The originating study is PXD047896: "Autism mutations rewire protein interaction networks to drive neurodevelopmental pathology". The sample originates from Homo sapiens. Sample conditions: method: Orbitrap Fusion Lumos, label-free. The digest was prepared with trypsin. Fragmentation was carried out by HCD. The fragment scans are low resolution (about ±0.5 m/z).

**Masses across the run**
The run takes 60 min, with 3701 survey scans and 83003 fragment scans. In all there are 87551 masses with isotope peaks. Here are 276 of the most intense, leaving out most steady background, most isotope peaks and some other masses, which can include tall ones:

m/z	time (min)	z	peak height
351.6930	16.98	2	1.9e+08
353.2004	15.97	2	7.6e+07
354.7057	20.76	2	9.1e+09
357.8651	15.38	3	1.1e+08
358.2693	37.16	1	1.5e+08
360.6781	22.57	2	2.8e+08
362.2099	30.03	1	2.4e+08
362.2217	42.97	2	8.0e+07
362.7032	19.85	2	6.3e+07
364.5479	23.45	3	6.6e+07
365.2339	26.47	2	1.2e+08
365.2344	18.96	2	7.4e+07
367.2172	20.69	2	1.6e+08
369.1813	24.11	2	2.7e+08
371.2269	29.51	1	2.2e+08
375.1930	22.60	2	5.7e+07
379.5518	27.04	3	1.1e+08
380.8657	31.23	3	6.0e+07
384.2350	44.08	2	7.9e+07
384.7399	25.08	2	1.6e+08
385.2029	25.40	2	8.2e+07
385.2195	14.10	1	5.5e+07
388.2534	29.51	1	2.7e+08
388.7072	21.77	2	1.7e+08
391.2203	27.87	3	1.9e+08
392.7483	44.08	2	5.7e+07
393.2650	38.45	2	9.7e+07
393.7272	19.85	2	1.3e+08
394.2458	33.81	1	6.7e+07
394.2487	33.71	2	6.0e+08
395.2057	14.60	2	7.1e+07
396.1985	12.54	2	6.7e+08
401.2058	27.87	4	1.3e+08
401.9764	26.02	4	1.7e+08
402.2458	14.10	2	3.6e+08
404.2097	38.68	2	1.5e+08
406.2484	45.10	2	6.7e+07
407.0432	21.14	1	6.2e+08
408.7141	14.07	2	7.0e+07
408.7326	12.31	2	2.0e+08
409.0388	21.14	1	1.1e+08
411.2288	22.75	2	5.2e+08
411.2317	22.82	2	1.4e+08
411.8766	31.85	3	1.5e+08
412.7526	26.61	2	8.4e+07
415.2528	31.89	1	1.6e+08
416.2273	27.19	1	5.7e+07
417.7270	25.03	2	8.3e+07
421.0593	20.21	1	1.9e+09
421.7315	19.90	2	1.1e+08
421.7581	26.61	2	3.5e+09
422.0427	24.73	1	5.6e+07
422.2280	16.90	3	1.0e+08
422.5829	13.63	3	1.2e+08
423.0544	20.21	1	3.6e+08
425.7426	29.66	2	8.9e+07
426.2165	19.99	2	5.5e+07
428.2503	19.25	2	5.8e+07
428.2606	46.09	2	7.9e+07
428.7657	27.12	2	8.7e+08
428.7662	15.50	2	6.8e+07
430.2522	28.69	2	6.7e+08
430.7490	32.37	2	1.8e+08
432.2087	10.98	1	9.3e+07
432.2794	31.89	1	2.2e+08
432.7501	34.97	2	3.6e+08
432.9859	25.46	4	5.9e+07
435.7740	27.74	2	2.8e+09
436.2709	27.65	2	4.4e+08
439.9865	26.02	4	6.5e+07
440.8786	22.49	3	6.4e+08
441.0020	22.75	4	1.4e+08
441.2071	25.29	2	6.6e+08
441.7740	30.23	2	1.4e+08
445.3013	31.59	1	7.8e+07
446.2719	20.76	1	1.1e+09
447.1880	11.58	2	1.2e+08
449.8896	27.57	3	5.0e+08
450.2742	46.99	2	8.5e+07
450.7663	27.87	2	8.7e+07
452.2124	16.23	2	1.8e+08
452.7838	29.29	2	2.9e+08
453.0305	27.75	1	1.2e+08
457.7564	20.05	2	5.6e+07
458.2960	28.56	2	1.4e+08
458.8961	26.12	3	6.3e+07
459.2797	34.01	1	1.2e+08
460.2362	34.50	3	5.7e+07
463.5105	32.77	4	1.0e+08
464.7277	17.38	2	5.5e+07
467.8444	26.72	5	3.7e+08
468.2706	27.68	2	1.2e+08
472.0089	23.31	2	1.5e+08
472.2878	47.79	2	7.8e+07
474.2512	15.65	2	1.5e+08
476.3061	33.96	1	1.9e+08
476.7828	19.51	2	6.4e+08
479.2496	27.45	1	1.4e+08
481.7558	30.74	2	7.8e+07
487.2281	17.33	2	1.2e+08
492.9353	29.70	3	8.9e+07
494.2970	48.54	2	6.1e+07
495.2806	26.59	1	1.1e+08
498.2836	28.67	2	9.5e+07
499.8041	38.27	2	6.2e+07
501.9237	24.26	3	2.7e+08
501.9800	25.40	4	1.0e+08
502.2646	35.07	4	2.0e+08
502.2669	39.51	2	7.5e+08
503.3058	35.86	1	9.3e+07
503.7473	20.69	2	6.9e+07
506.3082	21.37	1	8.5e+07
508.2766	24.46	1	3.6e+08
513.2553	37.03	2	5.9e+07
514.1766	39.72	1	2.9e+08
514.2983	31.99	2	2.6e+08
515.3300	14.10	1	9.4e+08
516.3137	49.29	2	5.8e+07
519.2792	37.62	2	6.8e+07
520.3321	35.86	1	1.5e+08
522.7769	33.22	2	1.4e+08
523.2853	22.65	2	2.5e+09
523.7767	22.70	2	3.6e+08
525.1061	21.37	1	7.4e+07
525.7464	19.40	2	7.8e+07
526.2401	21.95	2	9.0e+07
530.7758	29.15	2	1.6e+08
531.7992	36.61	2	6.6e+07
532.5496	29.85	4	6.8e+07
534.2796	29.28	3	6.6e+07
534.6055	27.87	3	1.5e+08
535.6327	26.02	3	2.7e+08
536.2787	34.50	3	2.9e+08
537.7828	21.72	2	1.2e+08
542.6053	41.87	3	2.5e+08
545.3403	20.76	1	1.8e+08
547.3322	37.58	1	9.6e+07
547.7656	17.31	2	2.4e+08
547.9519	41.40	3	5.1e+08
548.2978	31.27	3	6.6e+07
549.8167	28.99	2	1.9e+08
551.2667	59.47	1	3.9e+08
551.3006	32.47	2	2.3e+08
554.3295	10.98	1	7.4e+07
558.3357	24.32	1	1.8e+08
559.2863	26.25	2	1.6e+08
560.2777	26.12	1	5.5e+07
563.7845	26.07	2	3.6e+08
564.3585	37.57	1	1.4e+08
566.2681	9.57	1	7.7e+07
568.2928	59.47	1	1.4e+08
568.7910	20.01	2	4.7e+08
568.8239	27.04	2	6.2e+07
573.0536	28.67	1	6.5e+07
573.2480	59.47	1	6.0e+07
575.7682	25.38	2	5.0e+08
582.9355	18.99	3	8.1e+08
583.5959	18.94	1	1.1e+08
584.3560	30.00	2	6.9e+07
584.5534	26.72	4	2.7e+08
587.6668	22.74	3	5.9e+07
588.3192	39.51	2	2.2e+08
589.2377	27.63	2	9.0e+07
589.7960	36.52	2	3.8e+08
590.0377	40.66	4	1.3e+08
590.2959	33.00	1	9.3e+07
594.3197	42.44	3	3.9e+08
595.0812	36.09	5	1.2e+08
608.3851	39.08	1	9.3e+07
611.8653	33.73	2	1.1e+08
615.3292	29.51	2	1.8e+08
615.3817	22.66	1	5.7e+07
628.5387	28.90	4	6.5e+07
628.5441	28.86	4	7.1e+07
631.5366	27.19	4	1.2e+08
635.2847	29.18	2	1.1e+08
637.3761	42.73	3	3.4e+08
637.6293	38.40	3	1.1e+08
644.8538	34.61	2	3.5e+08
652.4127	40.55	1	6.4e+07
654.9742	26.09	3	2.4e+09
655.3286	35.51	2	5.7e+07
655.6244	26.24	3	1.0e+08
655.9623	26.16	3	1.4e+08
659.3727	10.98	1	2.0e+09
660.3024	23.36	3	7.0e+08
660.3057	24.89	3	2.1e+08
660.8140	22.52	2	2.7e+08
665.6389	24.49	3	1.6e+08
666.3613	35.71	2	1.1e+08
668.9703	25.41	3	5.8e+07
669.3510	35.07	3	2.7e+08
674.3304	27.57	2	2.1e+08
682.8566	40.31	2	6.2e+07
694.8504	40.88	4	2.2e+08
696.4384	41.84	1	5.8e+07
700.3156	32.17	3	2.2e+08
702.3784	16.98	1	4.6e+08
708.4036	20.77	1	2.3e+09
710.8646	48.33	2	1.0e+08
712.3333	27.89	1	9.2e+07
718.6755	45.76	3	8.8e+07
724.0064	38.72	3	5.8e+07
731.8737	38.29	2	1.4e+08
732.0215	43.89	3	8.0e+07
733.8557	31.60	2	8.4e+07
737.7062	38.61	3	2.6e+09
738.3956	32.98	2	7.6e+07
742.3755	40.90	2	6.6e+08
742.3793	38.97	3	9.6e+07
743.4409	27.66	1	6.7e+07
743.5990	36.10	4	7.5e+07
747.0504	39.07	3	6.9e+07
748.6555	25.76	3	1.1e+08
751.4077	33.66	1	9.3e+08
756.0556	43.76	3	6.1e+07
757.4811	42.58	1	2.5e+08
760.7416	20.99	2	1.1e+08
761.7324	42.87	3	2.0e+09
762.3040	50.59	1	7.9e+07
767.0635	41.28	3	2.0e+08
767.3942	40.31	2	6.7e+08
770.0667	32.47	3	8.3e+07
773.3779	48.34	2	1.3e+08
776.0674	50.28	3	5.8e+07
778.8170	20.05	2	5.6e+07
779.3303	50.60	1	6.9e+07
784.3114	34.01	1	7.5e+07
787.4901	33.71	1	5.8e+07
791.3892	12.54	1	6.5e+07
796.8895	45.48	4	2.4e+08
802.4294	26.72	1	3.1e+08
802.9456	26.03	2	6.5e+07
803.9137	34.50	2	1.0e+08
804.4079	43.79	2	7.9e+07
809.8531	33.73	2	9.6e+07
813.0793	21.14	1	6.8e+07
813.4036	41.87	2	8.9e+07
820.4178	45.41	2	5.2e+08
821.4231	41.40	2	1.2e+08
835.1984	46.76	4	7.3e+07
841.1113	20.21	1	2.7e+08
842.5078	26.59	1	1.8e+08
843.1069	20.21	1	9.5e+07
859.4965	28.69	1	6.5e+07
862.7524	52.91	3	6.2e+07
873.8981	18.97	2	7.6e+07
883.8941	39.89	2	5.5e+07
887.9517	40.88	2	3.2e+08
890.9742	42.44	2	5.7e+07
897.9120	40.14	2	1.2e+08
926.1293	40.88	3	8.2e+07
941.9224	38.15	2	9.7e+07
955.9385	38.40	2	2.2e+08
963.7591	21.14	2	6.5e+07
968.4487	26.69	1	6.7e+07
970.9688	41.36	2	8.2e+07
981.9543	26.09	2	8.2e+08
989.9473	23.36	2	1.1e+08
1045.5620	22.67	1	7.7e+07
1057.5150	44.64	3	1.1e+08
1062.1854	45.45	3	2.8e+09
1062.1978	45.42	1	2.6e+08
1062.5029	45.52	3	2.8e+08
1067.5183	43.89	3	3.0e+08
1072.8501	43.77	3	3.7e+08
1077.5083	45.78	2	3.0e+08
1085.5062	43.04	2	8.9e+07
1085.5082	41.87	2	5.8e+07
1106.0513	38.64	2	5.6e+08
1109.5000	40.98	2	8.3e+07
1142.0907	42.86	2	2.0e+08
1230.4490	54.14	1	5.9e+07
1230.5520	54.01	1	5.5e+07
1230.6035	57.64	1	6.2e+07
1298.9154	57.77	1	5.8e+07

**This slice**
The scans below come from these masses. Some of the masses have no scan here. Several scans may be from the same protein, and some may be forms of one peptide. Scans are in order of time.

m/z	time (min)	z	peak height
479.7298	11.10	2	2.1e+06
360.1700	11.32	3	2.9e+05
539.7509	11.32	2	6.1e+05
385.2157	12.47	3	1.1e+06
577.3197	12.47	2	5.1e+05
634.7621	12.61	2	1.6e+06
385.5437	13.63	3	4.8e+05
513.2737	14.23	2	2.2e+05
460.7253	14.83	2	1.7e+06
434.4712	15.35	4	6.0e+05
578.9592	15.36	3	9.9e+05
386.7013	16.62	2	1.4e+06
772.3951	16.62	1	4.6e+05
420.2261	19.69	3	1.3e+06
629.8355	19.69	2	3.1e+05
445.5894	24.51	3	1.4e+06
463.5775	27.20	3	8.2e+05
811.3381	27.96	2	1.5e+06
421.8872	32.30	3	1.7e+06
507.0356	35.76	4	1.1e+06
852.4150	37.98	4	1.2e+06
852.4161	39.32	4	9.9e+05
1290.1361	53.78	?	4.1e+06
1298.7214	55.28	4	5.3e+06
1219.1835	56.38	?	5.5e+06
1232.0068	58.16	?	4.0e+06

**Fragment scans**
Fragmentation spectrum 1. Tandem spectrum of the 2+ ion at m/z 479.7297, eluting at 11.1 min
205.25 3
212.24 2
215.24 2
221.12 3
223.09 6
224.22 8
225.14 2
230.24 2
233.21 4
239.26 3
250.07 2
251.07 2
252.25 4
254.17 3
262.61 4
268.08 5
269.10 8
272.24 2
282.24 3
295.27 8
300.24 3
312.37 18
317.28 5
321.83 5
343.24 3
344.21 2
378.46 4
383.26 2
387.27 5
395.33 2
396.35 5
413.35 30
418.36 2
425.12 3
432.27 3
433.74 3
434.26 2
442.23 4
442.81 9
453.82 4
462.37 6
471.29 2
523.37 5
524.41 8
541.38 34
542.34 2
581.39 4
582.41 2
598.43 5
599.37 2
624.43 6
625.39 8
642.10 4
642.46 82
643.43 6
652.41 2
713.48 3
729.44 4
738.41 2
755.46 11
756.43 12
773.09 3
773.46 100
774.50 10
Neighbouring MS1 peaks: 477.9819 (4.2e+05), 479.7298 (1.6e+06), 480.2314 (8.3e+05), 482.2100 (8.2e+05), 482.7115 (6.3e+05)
Possible sequences:
- GQMTQTHR (0.99)
Protein: E3 ubiquitin-protein ligase RNF169 (RNF169, Q8NCN4)
Fragment annotation: 295.27 y_2-NH3+; 300.24 b_3-NH3+; 312.37 y_2+; 317.28 b_3+; 395.33 y_3-H2O+; 396.35 y_3-NH3+; 413.35 y_3+; 418.36 b_4+; 523.37 y_4-H2O+; 524.41 y_4-NH3+; 541.38 y_4+; 542.34 y_4+ 13C; 624.43 y_5-H2O+; 625.39 y_5-NH3+; 642.46 y_5+; 643.43 y_5+ 13C; 755.46 y_6-H2O+; 756.43 y_6-NH3+ or a_7+; 773.46 y_6+; 774.50 y_6+ 13C

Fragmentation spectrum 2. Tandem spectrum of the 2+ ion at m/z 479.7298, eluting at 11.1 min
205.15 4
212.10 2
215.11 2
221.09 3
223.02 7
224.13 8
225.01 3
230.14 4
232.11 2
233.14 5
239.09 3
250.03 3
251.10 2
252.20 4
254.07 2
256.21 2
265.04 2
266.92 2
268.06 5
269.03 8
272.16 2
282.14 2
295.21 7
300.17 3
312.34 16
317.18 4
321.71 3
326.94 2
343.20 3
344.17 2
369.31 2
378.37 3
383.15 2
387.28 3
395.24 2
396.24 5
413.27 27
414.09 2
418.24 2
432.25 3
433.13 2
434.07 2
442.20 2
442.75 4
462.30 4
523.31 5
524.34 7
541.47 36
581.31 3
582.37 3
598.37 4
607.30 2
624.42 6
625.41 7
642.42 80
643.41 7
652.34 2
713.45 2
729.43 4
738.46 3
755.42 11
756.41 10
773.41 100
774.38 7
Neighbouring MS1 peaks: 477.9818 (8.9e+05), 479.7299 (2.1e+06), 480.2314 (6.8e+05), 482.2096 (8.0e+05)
The same precursor as scan 1 and at about the same time. Recurring here: that scan's b_3+, b_4+, y_2+, y_3+, y_4+, y_5+ and y_6+.
Possible sequences:
- GQMTQTHR (0.99)
Protein: E3 ubiquitin-protein ligase RNF169 (RNF169, Q8NCN4)
Fragment annotation: 295.21 y_2-NH3+; 300.17 b_3-NH3+; 312.34 y_2+; 317.18 b_3+; 396.24 y_3-NH3+; 413.27 y_3+; 414.09 y_3+ 13C; 418.24 b_4+; 523.31 y_4-H2O+; 524.34 y_4-NH3+; 541.47 y_4+; 624.42 y_5-H2O+; 625.41 y_5-NH3+; 642.42 y_5+; 643.41 y_5+ 13C; 755.42 y_6-H2O+; 773.41 y_6+; 774.38 y_6+ 13C

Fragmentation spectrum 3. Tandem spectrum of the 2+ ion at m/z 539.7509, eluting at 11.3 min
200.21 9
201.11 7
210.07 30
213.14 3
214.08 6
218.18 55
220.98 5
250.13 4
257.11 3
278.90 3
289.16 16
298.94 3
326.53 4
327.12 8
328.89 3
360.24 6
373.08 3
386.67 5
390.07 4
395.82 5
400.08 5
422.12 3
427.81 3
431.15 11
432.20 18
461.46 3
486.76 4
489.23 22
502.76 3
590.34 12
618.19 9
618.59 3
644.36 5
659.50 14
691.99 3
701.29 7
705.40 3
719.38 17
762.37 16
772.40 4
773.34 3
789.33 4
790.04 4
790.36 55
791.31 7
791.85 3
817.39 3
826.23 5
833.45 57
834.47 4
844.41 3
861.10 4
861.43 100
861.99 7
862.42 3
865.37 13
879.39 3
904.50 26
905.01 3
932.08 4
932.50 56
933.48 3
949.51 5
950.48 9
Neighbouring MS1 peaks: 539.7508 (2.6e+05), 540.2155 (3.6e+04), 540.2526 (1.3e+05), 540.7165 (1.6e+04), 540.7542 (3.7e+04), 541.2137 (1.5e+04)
Possible sequences:
- GRC(+57.02)DETAAAK (0.99)
Protein: E3 ubiquitin-protein ligase RNF169 (RNF169, Q8NCN4)
Fragment annotation: 200.21 y_2-H2O+; 214.08 b_2+; 218.18 y_2+; 289.16 y_3+; 360.24 y_4+; 431.15 b_8++; 489.23 b_4+; 590.34 y_6+; 618.19 b_5+; 701.29 b_6-H2O+; 705.40 y_7+; 719.38 b_6+; 762.37 a_7+; 772.40 b_7-H2O+; 790.36 b_7+; 791.31 b_7+ 13C; 844.41 b_8-NH3+; 861.43 b_8+; 865.37 y_8+; 932.50 b_9+; 933.48 b_9+ 13C

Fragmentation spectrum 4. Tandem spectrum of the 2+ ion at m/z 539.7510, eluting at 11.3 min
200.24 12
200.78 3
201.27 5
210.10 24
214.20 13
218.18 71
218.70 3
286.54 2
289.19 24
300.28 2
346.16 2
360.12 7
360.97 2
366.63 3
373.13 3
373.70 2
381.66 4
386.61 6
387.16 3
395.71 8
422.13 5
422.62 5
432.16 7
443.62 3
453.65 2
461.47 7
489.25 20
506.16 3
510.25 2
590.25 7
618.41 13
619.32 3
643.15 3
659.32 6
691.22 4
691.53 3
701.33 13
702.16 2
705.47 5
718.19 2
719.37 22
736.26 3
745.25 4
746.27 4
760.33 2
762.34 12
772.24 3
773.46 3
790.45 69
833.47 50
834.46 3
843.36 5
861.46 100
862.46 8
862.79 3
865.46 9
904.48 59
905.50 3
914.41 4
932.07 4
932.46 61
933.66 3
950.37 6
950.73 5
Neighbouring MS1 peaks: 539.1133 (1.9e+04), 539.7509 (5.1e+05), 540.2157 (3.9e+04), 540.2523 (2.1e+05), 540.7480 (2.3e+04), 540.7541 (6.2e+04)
Same precursor as scan 3 and at about the same time. Recurring here: that scan's b_6+, b_7+, b_8+, b_9+, y_2+, y_3+, y_7+ and y_8+.
Possible sequences:
- GRC(+57.02)DETAAAK (0.99)
Protein: E3 ubiquitin-protein ligase RNF169 (RNF169, Q8NCN4)
Fragment annotation: 200.24 y_2-H2O+; 214.20 b_2+; 218.18 y_2+; 289.19 y_3+; 346.16 a_3+; 489.25 b_4+; 618.41 b_5+; 619.32 b_5+ 13C; 701.33 b_6-H2O+; 702.16 b_6-H2O+ 13C; 705.47 y_7+; 719.37 b_6+; 762.34 a_7+; 790.45 b_7+; 833.47 a_8+; 843.36 b_8-H2O+; 861.46 b_8+; 862.46 b_8+ 13C; 865.46 y_8+; 904.48 a_9+; 914.41 b_9-H2O+; 932.46 b_9+

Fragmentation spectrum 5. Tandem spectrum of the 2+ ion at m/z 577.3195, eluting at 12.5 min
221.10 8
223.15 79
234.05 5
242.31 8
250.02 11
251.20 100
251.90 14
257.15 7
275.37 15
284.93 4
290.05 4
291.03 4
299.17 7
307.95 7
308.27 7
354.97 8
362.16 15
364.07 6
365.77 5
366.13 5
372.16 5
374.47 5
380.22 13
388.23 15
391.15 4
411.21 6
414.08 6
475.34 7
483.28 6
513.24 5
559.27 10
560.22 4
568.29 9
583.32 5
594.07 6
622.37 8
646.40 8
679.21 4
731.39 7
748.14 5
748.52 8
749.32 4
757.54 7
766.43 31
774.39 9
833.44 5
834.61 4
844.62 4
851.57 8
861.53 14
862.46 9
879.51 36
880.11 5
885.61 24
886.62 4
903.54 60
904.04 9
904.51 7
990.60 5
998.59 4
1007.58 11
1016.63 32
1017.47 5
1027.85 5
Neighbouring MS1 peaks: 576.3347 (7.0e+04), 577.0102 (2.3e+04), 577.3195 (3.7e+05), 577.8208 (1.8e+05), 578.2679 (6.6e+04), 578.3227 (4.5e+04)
Possible sequences:
- HLEQNGSLKK (0.99)
Protein: E3 ubiquitin-protein ligase RNF169 (RNF169, Q8NCN4)
Fragment annotation: 223.15 a_2+; 251.20 b_2+; 275.37 y_2+; 362.16 b_3-H2O+; 380.22 b_3+; 475.34 y_4+; 568.29 precursor-H2O++; 622.37 b_5+; 646.40 y_6+; 757.54 y_7-NH3+; 766.43 b_7+; 774.39 y_7+; 861.53 b_8-H2O+; 879.51 b_8+; 885.61 y_8-H2O+; 886.62 y_8-H2O+ 13C; 903.54 y_8+; 990.60 b_9-NH3+; 998.59 y_9-H2O+; 1007.58 b_9+; 1016.63 y_9+; 1017.47 y_9+ 13C

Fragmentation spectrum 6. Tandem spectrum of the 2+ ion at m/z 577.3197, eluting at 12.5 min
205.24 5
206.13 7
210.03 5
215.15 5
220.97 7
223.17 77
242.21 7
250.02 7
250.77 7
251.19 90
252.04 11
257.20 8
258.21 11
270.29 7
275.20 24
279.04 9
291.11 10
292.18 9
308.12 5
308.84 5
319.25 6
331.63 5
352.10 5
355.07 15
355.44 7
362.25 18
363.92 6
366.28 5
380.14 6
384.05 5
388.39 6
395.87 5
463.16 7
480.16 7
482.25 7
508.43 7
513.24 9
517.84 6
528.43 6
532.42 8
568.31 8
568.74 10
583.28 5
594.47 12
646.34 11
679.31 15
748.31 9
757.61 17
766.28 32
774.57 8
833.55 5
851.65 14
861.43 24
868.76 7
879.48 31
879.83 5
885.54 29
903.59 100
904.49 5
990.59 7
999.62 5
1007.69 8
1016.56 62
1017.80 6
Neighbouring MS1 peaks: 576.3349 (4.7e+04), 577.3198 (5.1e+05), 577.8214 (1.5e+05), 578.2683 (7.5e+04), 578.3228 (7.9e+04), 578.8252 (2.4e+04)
The same precursor as scan 5 and at about the same time. Shared peaks include scan 5's b_3+, b_7+, b_8+, y_2+, y_6+, y_7+, y_8+ and y_9+.
Possible sequences:
- HLEQNGSLKK (0.99)
Protein: E3 ubiquitin-protein ligase RNF169 (RNF169, Q8NCN4)
Fragment annotation: 223.17 a_2+; 251.19 b_2+; 257.20 y_2-H2O+; 258.21 y_2-NH3+; 275.20 y_2+; 352.10 a_3+; 362.25 b_3-H2O+; 380.14 b_3+; 388.39 y_3+; 480.16 a_4+; 532.42 y_5+; 568.31 precursor-H2O++; 646.34 y_6+; 679.31 b_6+; 748.31 b_7-H2O+; 766.28 b_7+; 774.57 y_7+; 861.43 b_8-H2O+; 879.48 b_8+; 885.54 y_8-H2O+; 903.59 y_8+; 904.49 y_8+ 13C; 990.59 b_9-NH3+; 999.62 y_9-NH3+; 1016.56 y_9+

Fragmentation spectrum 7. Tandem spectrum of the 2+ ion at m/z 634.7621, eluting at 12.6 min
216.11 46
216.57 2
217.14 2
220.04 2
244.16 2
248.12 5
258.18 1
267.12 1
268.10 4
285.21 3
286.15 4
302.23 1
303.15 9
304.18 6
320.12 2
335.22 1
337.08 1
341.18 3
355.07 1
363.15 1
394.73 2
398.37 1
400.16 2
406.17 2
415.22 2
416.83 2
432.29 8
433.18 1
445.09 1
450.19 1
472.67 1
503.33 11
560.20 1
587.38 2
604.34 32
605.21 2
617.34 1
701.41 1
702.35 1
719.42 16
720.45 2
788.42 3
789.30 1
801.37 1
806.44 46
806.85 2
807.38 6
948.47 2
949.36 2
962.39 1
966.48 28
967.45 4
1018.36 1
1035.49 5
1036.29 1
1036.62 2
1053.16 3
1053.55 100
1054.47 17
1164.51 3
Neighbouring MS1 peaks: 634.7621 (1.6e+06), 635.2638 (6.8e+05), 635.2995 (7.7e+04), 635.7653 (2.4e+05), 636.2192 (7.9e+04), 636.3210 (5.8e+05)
Possible sequences:
- SQSC(+57.02)SDTAQER (0.99)
Protein: E3 ubiquitin-protein ligase RNF169 (RNF169, Q8NCN4)
Fragment annotation: 216.11 b_2+; 285.21 b_3-H2O+; 286.15 b_3-NH3+; 303.15 b_3+; 304.18 y_2+; 415.22 y_3-NH3+; 432.29 y_3+; 433.18 y_3+ 13C; 503.33 y_4+; 587.38 y_5-NH3+; 604.34 y_5+; 605.21 y_5+ 13C; 719.42 y_6+; 720.45 y_6+ 13C; 788.42 y_7-H2O+; 789.30 y_7-H2O+ 13C; 806.44 y_7+; 949.36 y_8-NH3+; 966.48 y_8+; 967.45 y_8+ 13C; 1035.49 y_9-H2O+; 1053.55 y_9+; 1054.47 y_9+ 13C; 1164.51 y_10-NH3+

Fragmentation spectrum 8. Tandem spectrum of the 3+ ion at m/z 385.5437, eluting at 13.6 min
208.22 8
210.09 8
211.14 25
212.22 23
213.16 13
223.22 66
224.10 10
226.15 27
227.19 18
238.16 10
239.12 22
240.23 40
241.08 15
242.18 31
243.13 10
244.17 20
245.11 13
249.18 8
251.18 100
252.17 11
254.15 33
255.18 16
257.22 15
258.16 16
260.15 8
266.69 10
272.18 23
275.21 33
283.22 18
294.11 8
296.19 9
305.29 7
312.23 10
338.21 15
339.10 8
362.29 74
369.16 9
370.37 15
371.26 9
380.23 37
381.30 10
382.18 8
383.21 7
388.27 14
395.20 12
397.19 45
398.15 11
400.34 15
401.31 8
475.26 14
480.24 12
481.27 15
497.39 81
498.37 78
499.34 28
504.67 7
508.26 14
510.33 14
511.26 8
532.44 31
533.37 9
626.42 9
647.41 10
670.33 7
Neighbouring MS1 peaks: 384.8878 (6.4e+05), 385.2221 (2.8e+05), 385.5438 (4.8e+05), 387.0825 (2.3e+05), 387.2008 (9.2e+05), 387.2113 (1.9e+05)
Compared with scan 6, the neutral mass is about 0.98 Da heavier. Recurring here: scan 6's b_2+, b_3+, y_2+ and y_5+.
Possible sequences:
- HLEQN(+0.98)GSLKK (0.98)
Protein: E3 ubiquitin-protein ligase RNF169 (RNF169, Q8NCN4)
Fragment annotation: 223.22 a_2+; 251.18 b_2+; 266.69 y_5++; 275.21 y_2+; 312.23 b_5++; 380.23 b_3+; 381.30 b_3+ 13C; 388.27 y_3+ or y_7++; 475.26 y_4+; 504.67 b_9++; 508.26 b_4+; 532.44 y_5+; 533.37 y_5+ 13C; 647.41 y_6+

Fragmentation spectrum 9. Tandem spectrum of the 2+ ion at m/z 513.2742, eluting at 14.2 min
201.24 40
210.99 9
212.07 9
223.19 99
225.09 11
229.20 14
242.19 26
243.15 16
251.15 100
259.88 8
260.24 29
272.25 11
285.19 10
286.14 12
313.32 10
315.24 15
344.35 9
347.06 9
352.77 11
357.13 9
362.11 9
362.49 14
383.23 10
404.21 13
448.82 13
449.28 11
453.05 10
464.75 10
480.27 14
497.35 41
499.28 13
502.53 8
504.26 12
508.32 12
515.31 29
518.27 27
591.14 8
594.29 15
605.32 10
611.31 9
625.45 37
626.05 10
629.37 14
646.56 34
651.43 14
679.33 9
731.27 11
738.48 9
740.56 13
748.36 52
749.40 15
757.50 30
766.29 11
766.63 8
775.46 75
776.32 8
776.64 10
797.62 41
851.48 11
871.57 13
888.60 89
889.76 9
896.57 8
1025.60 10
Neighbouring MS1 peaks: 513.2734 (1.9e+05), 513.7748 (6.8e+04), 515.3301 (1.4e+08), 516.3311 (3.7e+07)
Relative to scan 5, this peptide measures about 128.09 Da lighter. Shared peaks include scan 5's b_2+ and b_7+. Moved by the same mass: scan 5's y_6+ to 518.27 (y_5+ here), y_7+ to 646.56 (y_6+ here), y_8+ to 775.46 (y_7+ here), y_9+ to 888.60 (y_8+ here).
Possible sequences:
- HLEQNGSLK (0.99)
Protein: E3 ubiquitin-protein ligase RNF169 (RNF169, Q8NCN4)
Fragment annotation: 223.19 a_2+; 242.19 y_2-H2O+; 251.15 b_2+; 259.88 y_5++; 260.24 y_2+; 362.11 b_3-H2O+; 404.21 y_4+; 504.26 precursor-H2O++; 508.32 b_4+; 518.27 y_5+; 605.32 b_5-NH3+; 629.37 y_6-NH3+; 646.56 y_6+; 679.33 b_6+; 748.36 b_7-H2O+; 766.29 b_7+; 775.46 y_7+; 776.32 y_7+ 13C; 888.60 y_8+; 889.76 y_8+ 13C

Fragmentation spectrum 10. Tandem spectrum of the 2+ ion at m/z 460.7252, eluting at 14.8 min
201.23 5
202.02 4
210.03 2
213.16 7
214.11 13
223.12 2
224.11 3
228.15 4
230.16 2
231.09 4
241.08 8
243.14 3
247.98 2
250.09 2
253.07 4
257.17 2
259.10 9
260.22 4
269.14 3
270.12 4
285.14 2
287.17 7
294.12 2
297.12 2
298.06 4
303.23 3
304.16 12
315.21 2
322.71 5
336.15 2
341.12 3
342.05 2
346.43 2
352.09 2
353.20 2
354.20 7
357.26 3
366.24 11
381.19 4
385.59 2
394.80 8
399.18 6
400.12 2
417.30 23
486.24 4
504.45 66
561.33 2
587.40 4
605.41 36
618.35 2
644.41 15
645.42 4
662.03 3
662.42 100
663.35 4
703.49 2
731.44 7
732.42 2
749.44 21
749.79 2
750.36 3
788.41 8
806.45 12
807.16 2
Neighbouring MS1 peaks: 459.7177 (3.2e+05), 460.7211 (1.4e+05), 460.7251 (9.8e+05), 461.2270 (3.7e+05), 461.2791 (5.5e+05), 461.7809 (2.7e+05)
Possible sequences:
- GGGSGTSLER (0.99)
Protein: E3 ubiquitin-protein ligase RNF169 (RNF169, Q8NCN4)
Fragment annotation: 241.08 b_4-H2O+; 259.10 b_4+; 287.17 y_2-NH3+; 304.16 y_2+; 366.24 y_7-H2O++; 394.80 y_8-H2O++; 399.18 b_6-H2O+; 400.12 b_6-H2O+ 13C; 417.30 y_3+; 504.45 y_4+; 587.40 y_5-H2O+; 605.41 y_5+; 644.41 y_6-H2O+; 662.42 y_6+; 663.35 y_6+ 13C; 731.44 y_7-H2O+; 749.44 y_7+; 788.41 y_8-H2O+; 806.45 y_8+

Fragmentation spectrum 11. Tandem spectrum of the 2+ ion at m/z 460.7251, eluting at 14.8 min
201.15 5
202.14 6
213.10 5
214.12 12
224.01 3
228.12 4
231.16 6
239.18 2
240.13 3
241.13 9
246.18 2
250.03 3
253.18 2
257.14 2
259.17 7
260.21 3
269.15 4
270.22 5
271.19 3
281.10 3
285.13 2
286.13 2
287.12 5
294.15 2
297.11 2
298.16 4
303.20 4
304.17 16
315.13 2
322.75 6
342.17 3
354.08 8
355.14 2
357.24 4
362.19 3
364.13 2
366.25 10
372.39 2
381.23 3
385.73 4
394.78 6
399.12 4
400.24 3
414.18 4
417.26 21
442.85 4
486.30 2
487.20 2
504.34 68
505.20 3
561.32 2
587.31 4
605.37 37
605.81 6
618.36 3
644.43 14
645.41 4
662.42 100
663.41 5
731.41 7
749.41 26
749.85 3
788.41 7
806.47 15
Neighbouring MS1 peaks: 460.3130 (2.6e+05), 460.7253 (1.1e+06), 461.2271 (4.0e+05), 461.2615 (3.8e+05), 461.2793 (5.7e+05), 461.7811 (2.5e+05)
Same precursor as scan 10 and at about the same time. Shared peaks include scan 10's b_4+, y_2+, y_4+, y_5+, y_6+, y_7+ and y_8+.
Possible sequences:
- GGGSGTSLER (0.99)
Protein: E3 ubiquitin-protein ligase RNF169 (RNF169, Q8NCN4)
Fragment annotation: 231.16 a_4+; 241.13 b_4-H2O+; 259.17 b_4+; 298.16 b_5-H2O+; 304.17 y_2+; 366.25 y_7-H2O++; 417.26 y_3+ or b_6+; 504.34 y_4+; 505.20 y_4+ 13C; 605.37 y_5+; 644.43 y_6-H2O+; 662.42 y_6+; 663.41 y_6+ 13C; 731.41 y_7-H2O+; 749.41 y_7+; 788.41 y_8-H2O+; 806.47 y_8+

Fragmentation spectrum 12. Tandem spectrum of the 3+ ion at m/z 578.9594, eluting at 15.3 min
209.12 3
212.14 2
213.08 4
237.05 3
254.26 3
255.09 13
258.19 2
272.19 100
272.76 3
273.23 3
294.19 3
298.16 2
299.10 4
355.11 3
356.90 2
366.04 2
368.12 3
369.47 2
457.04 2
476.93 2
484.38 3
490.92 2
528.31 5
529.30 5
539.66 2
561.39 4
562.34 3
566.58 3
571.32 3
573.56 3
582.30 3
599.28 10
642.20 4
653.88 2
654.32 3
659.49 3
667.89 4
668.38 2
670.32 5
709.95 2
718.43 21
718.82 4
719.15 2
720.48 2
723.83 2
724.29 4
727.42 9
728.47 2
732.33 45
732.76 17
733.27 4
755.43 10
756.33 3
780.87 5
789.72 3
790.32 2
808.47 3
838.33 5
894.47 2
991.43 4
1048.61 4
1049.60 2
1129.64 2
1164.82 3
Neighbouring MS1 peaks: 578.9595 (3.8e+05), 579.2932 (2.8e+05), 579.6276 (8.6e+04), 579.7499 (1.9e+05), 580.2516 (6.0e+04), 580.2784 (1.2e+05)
Possible sequences:
- RDGGAAAAGPRPEQEPR (0.99)
Protein: E3 ubiquitin-protein ligase RNF169 (RNF169, Q8NCN4)
Fragment annotation: 255.09 b_2-NH3+ or y_2-NH3+; 272.19 y_2+ or b_2+; 490.92 b_11++; 528.31 b_6+; 582.30 b_7-NH3+; 599.28 b_7+; 667.89 b_14++; 670.32 b_8+; 727.42 b_9+; 728.47 b_9+ 13C; 732.33 y_15++ or b_15++; 755.43 y_6+; 756.33 y_6+ 13C; 894.47 y_7-NH3+

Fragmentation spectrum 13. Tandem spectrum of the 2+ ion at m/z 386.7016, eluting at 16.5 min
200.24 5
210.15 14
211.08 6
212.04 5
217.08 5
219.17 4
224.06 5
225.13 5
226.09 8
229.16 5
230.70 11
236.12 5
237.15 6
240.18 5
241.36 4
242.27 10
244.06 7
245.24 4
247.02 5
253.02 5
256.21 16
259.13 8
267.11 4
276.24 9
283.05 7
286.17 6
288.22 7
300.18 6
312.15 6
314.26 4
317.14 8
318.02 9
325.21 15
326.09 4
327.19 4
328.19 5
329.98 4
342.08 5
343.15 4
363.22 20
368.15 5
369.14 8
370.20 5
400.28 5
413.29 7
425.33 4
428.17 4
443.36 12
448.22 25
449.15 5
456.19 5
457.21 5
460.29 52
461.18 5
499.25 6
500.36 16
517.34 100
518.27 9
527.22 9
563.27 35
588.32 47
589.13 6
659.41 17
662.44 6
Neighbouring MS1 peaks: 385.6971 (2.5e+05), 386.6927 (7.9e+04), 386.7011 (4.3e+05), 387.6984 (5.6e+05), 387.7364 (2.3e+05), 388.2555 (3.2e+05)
Possible sequences:
- (+42.01)-AAAGPSTR (0.99)
Protein: E3 ubiquitin-protein ligase RNF169 (RNF169, Q8NCN4)
Fragment annotation: 230.70 y_4++; 256.21 b_3+; 259.13 y_5++ or y_2-NH3+; 276.24 y_2+; 363.22 y_3+; 443.36 y_4-NH3+; 460.29 y_4+; 461.18 y_4+ 13C; 500.36 y_5-NH3+; 517.34 y_5+; 518.27 y_5+ 13C; 588.32 y_6+; 589.13 y_6+ 13C; 659.41 y_7+

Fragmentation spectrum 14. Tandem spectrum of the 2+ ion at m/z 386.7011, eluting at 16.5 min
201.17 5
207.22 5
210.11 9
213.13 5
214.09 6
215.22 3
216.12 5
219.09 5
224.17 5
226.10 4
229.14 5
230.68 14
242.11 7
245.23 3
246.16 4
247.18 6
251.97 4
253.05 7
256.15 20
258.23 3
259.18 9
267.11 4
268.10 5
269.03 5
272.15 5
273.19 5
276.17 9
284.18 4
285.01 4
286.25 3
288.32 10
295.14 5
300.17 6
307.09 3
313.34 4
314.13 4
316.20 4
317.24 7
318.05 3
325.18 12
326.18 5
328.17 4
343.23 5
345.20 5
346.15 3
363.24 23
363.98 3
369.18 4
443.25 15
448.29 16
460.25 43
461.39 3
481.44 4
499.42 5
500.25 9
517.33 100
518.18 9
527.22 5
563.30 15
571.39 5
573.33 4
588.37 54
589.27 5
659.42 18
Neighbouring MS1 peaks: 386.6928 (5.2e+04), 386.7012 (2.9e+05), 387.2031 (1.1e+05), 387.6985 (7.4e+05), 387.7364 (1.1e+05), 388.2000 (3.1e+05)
The same precursor as scan 13 and at about the same time. Recurring here: that scan's b_3+, y_2+, y_3+, y_4+, y_4++, y_5+, y_6+ and y_7+.
Possible sequences:
- (+42.01)-AAAGPSTR (0.99)
Protein: E3 ubiquitin-protein ligase RNF169 (RNF169, Q8NCN4)
Fragment annotation: 230.68 y_4++; 256.15 b_3+; 258.23 y_2-H2O+; 259.18 y_2-NH3+ or y_5++; 276.17 y_2+; 295.14 b_4-H2O+; 345.20 y_3-H2O+; 363.24 y_3+; 443.25 y_4-NH3+; 460.25 y_4+; 461.39 y_4+ 13C; 500.25 y_5-NH3+; 517.33 y_5+; 518.18 y_5+ 13C; 588.37 y_6+; 589.27 y_6+ 13C; 659.42 y_7+

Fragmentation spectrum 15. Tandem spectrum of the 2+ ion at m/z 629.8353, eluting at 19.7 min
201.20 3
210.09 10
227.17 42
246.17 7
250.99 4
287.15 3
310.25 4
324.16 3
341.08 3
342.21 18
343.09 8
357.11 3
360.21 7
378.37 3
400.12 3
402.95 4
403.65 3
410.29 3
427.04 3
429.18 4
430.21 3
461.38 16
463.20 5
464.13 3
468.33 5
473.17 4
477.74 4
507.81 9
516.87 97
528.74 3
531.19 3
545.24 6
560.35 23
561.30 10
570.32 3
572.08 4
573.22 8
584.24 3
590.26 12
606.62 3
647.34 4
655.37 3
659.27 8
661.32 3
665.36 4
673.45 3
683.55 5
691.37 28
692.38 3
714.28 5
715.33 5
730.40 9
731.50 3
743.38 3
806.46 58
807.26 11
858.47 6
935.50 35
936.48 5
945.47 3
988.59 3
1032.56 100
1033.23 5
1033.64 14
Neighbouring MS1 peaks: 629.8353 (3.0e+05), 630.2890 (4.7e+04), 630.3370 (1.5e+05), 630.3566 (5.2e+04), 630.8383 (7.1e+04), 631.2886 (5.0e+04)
Possible sequences:
- LLPEDTETGKR (0.99)
Protein: E3 ubiquitin-protein ligase RNF169 (RNF169, Q8NCN4)
Fragment annotation: 227.17 b_2+; 324.16 b_3+; 342.21 y_3-H2O+; 360.21 y_3+; 461.38 y_4+; 507.81 y_9-H2O++; 516.87 y_9++; 590.26 y_5+; 673.45 y_6-H2O+; 691.37 y_6+; 692.38 y_6+ 13C; 806.46 y_7+; 807.26 y_7+ 13C; 935.50 y_8+; 936.48 y_8+ 13C; 1032.56 y_9+

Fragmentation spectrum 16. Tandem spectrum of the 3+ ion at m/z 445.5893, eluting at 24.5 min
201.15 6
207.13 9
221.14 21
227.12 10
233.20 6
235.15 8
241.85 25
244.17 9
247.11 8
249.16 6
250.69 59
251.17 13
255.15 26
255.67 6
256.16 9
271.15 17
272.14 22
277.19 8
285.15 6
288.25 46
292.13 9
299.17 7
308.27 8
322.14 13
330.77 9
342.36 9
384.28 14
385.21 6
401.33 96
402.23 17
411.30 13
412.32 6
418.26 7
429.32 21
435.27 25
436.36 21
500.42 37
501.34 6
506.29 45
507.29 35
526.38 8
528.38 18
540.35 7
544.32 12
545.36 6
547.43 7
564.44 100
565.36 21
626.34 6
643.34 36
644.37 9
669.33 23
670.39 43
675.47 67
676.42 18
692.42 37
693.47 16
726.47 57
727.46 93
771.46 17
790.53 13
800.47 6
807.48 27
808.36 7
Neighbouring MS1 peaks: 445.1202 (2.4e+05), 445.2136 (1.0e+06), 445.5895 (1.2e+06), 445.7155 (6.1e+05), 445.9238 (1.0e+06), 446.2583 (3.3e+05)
Possible sequences:
- RKGSVDQYLLR (0.99)
Protein: E3 ubiquitin-protein ligase RNF169 (RNF169, Q8NCN4)
Fragment annotation: 201.15 y_3++; 255.67 b_5-H2O++; 285.15 b_2+; 288.25 y_2+; 322.14 b_6++; 342.36 b_3+; 384.28 y_3-NH3+; 401.33 y_3+; 402.23 y_3+ 13C; 411.30 b_4-H2O+; 429.32 b_4+; 528.38 b_5+; 547.43 y_4-NH3+; 564.44 y_4+; 565.36 y_4+ 13C; 626.34 b_6-NH3+; 643.34 b_6+; 644.37 b_6+ 13C; 692.42 y_5+; 693.47 y_5+ 13C; 771.46 b_7+; 807.48 y_6+; 808.36 y_6+ 13C

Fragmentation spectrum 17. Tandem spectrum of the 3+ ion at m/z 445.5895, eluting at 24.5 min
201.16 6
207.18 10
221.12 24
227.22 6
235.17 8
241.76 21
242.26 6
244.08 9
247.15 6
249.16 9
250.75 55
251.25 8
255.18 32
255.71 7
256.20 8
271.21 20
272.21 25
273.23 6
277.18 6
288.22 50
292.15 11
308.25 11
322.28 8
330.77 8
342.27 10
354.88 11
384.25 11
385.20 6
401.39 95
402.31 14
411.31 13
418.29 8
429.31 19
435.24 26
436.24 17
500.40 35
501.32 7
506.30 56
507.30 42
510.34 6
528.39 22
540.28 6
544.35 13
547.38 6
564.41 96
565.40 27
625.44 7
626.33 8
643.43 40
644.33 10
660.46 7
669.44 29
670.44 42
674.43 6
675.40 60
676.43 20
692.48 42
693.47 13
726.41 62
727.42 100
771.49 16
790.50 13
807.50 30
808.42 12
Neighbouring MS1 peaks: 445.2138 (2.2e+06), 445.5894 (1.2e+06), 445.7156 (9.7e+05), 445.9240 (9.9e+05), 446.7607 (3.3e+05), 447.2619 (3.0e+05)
The same precursor as scan 16 and at about the same time. Recurring here: scan 16's b_6++, b_7+, y_2+, y_3+, y_3++, y_4+, y_5+ and y_6+.
Possible sequences:
- RKGSVDQYLLR (0.99)
Protein: E3 ubiquitin-protein ligase RNF169 (RNF169, Q8NCN4)
Fragment annotation: 201.16 y_3++; 255.71 b_5-H2O++; 271.21 y_2-NH3+; 288.22 y_2+; 322.28 b_6++; 342.27 b_3+; 401.39 y_3+; 402.31 y_3+ 13C; 411.31 b_4-H2O+; 429.31 b_4+; 510.34 b_5-H2O+; 528.39 b_5+; 547.38 y_4-NH3+; 564.41 y_4+; 565.40 y_4+ 13C; 625.44 b_6-H2O+; 643.43 b_6+; 644.33 b_6+ 13C; 692.48 y_5+; 693.47 y_5+ 13C; 771.49 b_7+; 790.50 y_6-NH3+; 807.50 y_6+; 808.42 y_6+ 13C

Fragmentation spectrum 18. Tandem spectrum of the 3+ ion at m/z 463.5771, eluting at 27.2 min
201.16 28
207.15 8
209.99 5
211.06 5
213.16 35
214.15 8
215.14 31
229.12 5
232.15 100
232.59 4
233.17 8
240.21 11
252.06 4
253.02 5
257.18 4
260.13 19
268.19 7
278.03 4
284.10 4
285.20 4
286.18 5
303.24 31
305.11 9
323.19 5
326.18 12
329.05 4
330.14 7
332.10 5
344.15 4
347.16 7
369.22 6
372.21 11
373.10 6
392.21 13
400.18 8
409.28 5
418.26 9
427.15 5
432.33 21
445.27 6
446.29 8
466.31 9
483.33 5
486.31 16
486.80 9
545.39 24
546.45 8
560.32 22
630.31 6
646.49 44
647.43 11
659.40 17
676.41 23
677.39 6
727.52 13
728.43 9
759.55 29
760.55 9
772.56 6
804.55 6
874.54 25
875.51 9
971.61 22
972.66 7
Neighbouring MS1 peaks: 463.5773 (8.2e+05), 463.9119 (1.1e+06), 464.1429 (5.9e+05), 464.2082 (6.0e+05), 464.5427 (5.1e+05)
Possible sequences:
- C(+57.02)VSAPDLTIEKR (0.99)
Protein: E3 ubiquitin-protein ligase RNF169 (RNF169, Q8NCN4)
Fragment annotation: 232.15 a_2+; 260.13 b_2+; 303.24 y_2+; 347.16 b_3+; 372.21 b_7++; 400.18 b_4-H2O+; 418.26 b_4+; 432.33 y_3+; 486.31 y_8++; 545.39 y_4+; 546.45 y_4+ 13C; 630.31 b_6+; 646.49 y_5+; 647.43 y_5+ 13C; 759.55 y_6+; 760.55 y_6+ 13C; 874.54 y_7+; 875.51 y_7+ 13C; 971.61 y_8+; 972.66 y_8+ 13C

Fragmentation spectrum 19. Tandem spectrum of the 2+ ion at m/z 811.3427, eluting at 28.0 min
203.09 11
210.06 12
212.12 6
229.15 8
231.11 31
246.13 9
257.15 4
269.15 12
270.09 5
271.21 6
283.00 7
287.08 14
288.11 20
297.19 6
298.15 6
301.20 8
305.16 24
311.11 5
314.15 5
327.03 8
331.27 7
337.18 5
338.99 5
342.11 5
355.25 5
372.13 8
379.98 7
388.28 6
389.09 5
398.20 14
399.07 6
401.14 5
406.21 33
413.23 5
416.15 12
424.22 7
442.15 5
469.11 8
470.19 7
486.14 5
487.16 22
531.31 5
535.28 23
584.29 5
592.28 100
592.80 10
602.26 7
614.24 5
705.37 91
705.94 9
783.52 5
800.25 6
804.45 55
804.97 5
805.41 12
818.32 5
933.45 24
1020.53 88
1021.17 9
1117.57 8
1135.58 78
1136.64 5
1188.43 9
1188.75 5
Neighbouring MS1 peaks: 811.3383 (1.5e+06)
Possible sequences:
- DDGQADSEVLGEC(+57.02)AR (0.99)
Protein: E3 ubiquitin-protein ligase RNF169 (RNF169, Q8NCN4)
Fragment annotation: 203.09 a_2+; 229.15 y_2-NH3+; 231.11 b_2+; 246.13 y_2+; 288.11 b_3+; 398.20 b_4-H2O+; 406.21 y_3+; 416.15 b_4+; 469.11 b_5-H2O+; 487.16 b_5+; 535.28 y_4+; 584.29 b_6-H2O+; 592.28 y_5+; 602.26 b_6+; 705.37 y_6+; 800.25 b_8-H2O+; 804.45 y_7+; 818.32 b_8+; 933.45 y_8+; 1020.53 y_9+; 1117.57 y_10-H2O+; 1135.58 y_10+; 1136.64 y_10+ 13C

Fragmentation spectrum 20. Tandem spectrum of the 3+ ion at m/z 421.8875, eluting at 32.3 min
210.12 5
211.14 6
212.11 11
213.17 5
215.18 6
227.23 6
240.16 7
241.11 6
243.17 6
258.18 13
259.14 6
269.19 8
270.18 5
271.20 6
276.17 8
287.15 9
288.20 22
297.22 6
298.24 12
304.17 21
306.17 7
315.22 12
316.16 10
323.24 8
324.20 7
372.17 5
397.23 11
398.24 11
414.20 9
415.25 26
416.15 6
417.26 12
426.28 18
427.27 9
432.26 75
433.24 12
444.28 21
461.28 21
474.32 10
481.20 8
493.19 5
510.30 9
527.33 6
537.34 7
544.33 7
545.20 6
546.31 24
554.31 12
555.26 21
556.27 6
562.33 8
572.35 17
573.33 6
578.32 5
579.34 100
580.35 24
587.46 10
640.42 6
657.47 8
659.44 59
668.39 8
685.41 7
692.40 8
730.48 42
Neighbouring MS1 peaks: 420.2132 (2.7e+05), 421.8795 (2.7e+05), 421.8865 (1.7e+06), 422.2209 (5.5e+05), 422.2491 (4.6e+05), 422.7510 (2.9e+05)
Possible sequences:
- KWEQIFQER (0.99)
Protein: E3 ubiquitin-protein ligase RNF169 (RNF169, Q8NCN4)
Fragment annotation: 297.22 b_2-H2O+; 298.24 b_2-NH3+; 304.17 y_2+; 315.22 b_2+; 414.20 y_3-H2O+; 415.25 y_3-NH3+; 416.15 y_3-NH3+ 13C; 426.28 b_3-H2O+; 432.26 y_3+; 433.24 y_3+ 13C; 444.28 b_3+; 554.31 b_4-H2O+; 562.33 y_4-NH3+; 572.35 b_4+; 573.33 b_4+ 13C; 579.34 y_4+; 580.35 y_4+ 13C; 685.41 b_5+; 692.40 y_5+

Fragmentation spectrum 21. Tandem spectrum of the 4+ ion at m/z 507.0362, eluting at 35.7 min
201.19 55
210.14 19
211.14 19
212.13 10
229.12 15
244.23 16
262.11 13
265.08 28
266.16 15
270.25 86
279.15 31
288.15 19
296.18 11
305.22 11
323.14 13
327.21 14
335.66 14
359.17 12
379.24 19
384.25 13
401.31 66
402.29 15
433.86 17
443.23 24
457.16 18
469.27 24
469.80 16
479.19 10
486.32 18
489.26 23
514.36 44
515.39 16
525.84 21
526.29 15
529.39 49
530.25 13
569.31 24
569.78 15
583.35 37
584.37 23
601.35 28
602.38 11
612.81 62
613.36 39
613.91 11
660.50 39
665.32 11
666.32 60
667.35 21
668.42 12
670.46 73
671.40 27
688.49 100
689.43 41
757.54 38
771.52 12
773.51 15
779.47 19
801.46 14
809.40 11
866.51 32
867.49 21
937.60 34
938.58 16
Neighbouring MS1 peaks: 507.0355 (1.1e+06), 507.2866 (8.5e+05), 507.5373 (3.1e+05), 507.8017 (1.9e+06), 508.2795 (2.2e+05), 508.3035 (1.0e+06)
Possible sequences:
- RLPFSSLSSLASLHKPER (0.99)
Protein: E3 ubiquitin-protein ligase RNF169 (RNF169, Q8NCN4)
Fragment annotation: 201.19 y_3++; 270.25 b_2+; 384.25 y_3-NH3+; 401.31 y_3+; 402.29 y_3+ 13C; 433.86 y_7++; 486.32 a_4+; 514.36 b_4+; 515.39 b_4+ 13C; 525.84 y_9++; 529.39 y_4+; 530.25 y_4+ 13C; 583.35 b_5-H2O+; 601.35 b_5+; 602.38 b_5+ 13C; 612.81 y_11++; 666.32 y_5+; 667.35 y_5+ 13C; 670.46 b_6-H2O+; 688.49 b_6+; 689.43 b_6+ 13C; 773.51 a_7+; 779.47 y_6+; 801.46 b_7+; 866.51 y_7+; 867.49 y_7+ 13C; 937.60 y_8+; 938.58 y_8+ 13C

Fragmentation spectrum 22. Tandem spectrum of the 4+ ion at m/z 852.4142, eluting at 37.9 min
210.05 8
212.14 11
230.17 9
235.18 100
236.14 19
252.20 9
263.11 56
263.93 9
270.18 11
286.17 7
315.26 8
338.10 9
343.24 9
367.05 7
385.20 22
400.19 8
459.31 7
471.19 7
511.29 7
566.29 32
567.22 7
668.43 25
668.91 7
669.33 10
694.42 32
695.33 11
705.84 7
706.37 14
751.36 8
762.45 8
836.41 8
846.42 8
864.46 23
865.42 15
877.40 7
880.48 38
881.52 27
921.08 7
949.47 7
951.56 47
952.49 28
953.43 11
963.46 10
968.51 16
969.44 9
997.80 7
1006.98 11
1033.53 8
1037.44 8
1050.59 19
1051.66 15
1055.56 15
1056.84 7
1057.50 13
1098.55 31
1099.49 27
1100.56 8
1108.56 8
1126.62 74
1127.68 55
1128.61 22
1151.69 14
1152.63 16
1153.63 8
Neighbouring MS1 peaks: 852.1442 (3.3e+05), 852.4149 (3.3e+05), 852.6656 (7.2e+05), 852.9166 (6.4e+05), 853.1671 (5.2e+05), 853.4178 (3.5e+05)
Possible sequences:
- YVLTGRYDSAPATDGSGTALGW(+15.99)TVAWKNNYR (0.65)
- anything else (0.35)
Protein: Streptavidin (P22629, Streptomyces avidinii), a common contaminant, if the peptide is right
Fragment annotation: 235.18 a_2+; 263.11 b_2+; 338.10 y_2+; 459.31 b_4-H2O+; 566.29 y_4+; 567.22 y_4+ 13C; 694.42 y_5+; 695.33 y_5+ 13C; 705.84 y_11++; 762.45 y_12++; 836.41 b_7-NH3+; 880.48 y_6+; 881.52 y_6+ 13C; 951.56 y_7+; 952.49 y_7+ 13C; 968.51 b_8+; 969.44 b_8+ 13C; 1006.98 y_18++; 1033.53 y_8-NH3+; 1050.59 y_8+; 1051.66 y_8+ 13C; 1055.56 b_9+; 1057.50 y_19++; 1108.56 b_10-H2O+; 1126.62 b_10+; 1127.68 b_10+ 13C; 1151.69 y_9+

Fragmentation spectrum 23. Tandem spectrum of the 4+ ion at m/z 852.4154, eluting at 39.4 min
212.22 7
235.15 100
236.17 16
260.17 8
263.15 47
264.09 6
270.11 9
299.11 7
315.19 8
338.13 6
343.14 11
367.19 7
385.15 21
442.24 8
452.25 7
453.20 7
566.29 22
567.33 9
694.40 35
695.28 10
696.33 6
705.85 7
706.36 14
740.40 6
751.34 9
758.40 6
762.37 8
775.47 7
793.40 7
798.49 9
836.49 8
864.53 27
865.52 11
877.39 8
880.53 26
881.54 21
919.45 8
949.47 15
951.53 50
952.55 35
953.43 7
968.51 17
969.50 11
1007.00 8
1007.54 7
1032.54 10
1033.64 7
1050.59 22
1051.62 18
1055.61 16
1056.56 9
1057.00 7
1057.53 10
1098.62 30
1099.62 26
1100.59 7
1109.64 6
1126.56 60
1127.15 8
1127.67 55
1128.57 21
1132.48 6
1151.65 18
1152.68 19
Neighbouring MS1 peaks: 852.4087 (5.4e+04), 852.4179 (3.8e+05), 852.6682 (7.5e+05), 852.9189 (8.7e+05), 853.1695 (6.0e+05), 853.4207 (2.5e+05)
Possible sequences:
- YVLTGRYDSAPATDGSGTALGW(+15.99)TVAWKNNYR (0.75)
- anything else (0.25)
Protein: Streptavidin (P22629, Streptomyces avidinii), a common contaminant, if the peptide is right
Fragment annotation: 235.15 a_2+; 263.15 b_2+; 338.13 y_2+; 452.25 y_3+; 566.29 y_4+; 567.33 y_4+ 13C; 694.40 y_5+; 695.28 y_5+ 13C; 705.85 y_11++; 762.37 y_12++; 775.47 b_15-H2O++; 836.49 b_7-NH3+; 880.53 y_6+; 951.53 y_7+; 952.55 y_7+ 13C; 968.51 b_8+; 969.50 b_8+ 13C; 1032.54 y_8-H2O+; 1050.59 y_8+; 1051.62 y_8+ 13C; 1055.61 b_9+; 1056.56 b_9+ 13C; 1057.00 y_19++; 1098.62 a_10+; 1109.64 b_10-NH3+; 1126.56 b_10+; 1151.65 y_9+

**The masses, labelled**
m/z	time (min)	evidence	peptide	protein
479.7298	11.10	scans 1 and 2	GQMTQTHR	RNF169
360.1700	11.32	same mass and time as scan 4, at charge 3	GRC(+57.02)DETAAAK	RNF169
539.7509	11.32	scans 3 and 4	GRC(+57.02)DETAAAK	RNF169
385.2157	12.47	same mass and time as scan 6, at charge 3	HLEQNGSLKK	RNF169
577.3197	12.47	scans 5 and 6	HLEQNGSLKK	RNF169
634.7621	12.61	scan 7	SQSC(+57.02)SDTAQER	RNF169
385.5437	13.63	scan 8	HLEQN(+0.98)GSLKK	RNF169
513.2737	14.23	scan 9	HLEQNGSLK	RNF169
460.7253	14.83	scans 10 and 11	GGGSGTSLER	RNF169
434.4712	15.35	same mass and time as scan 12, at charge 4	RDGGAAAAGPRPEQEPR	RNF169
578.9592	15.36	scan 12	RDGGAAAAGPRPEQEPR	RNF169
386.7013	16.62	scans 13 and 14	(+42.01)-AAAGPSTR	RNF169
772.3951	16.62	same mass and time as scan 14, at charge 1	(+42.01)-AAAGPSTR	RNF169
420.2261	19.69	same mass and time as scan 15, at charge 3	LLPEDTETGKR	RNF169
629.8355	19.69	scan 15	LLPEDTETGKR	RNF169
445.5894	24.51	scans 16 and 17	RKGSVDQYLLR	RNF169
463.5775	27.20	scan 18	C(+57.02)VSAPDLTIEKR	RNF169
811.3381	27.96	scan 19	DDGQADSEVLGEC(+57.02)AR	RNF169
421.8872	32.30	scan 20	KWEQIFQER	RNF169
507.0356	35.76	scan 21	RLPFSSLSSLASLHKPER	RNF169
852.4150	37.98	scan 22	YVLTGRYDSAPATDGSGTALGW(+15.99)TVAWKNNYR (uncertain)	Streptavidin (P22629) of Streptomyces avidinii, a contaminant, if the peptide is right
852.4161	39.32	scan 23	YVLTGRYDSAPATDGSGTALGW(+15.99)TVAWKNNYR (uncertain)	Streptavidin (P22629) of Streptomyces avidinii, a contaminant, if the peptide is right
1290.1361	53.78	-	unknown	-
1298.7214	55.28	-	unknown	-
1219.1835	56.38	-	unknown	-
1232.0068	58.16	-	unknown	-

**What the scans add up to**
- Scans 1, 2, 3, 4, 5, 6, 7, 8, 9, 10, 11, 12, 13, 14, 15, 16, 17, 18, 19, 20 and 21: 14 peptides of E3 ubiquitin-protein ligase RNF169 (RNF169, Q8NCN4). These scans cover residues 2-9, 26-35, 120-134, 145-161, 211-221, 257-264, 290-300, 337-365, 433-441, 536-545, 630-639 and 690-700 of its 708 residues.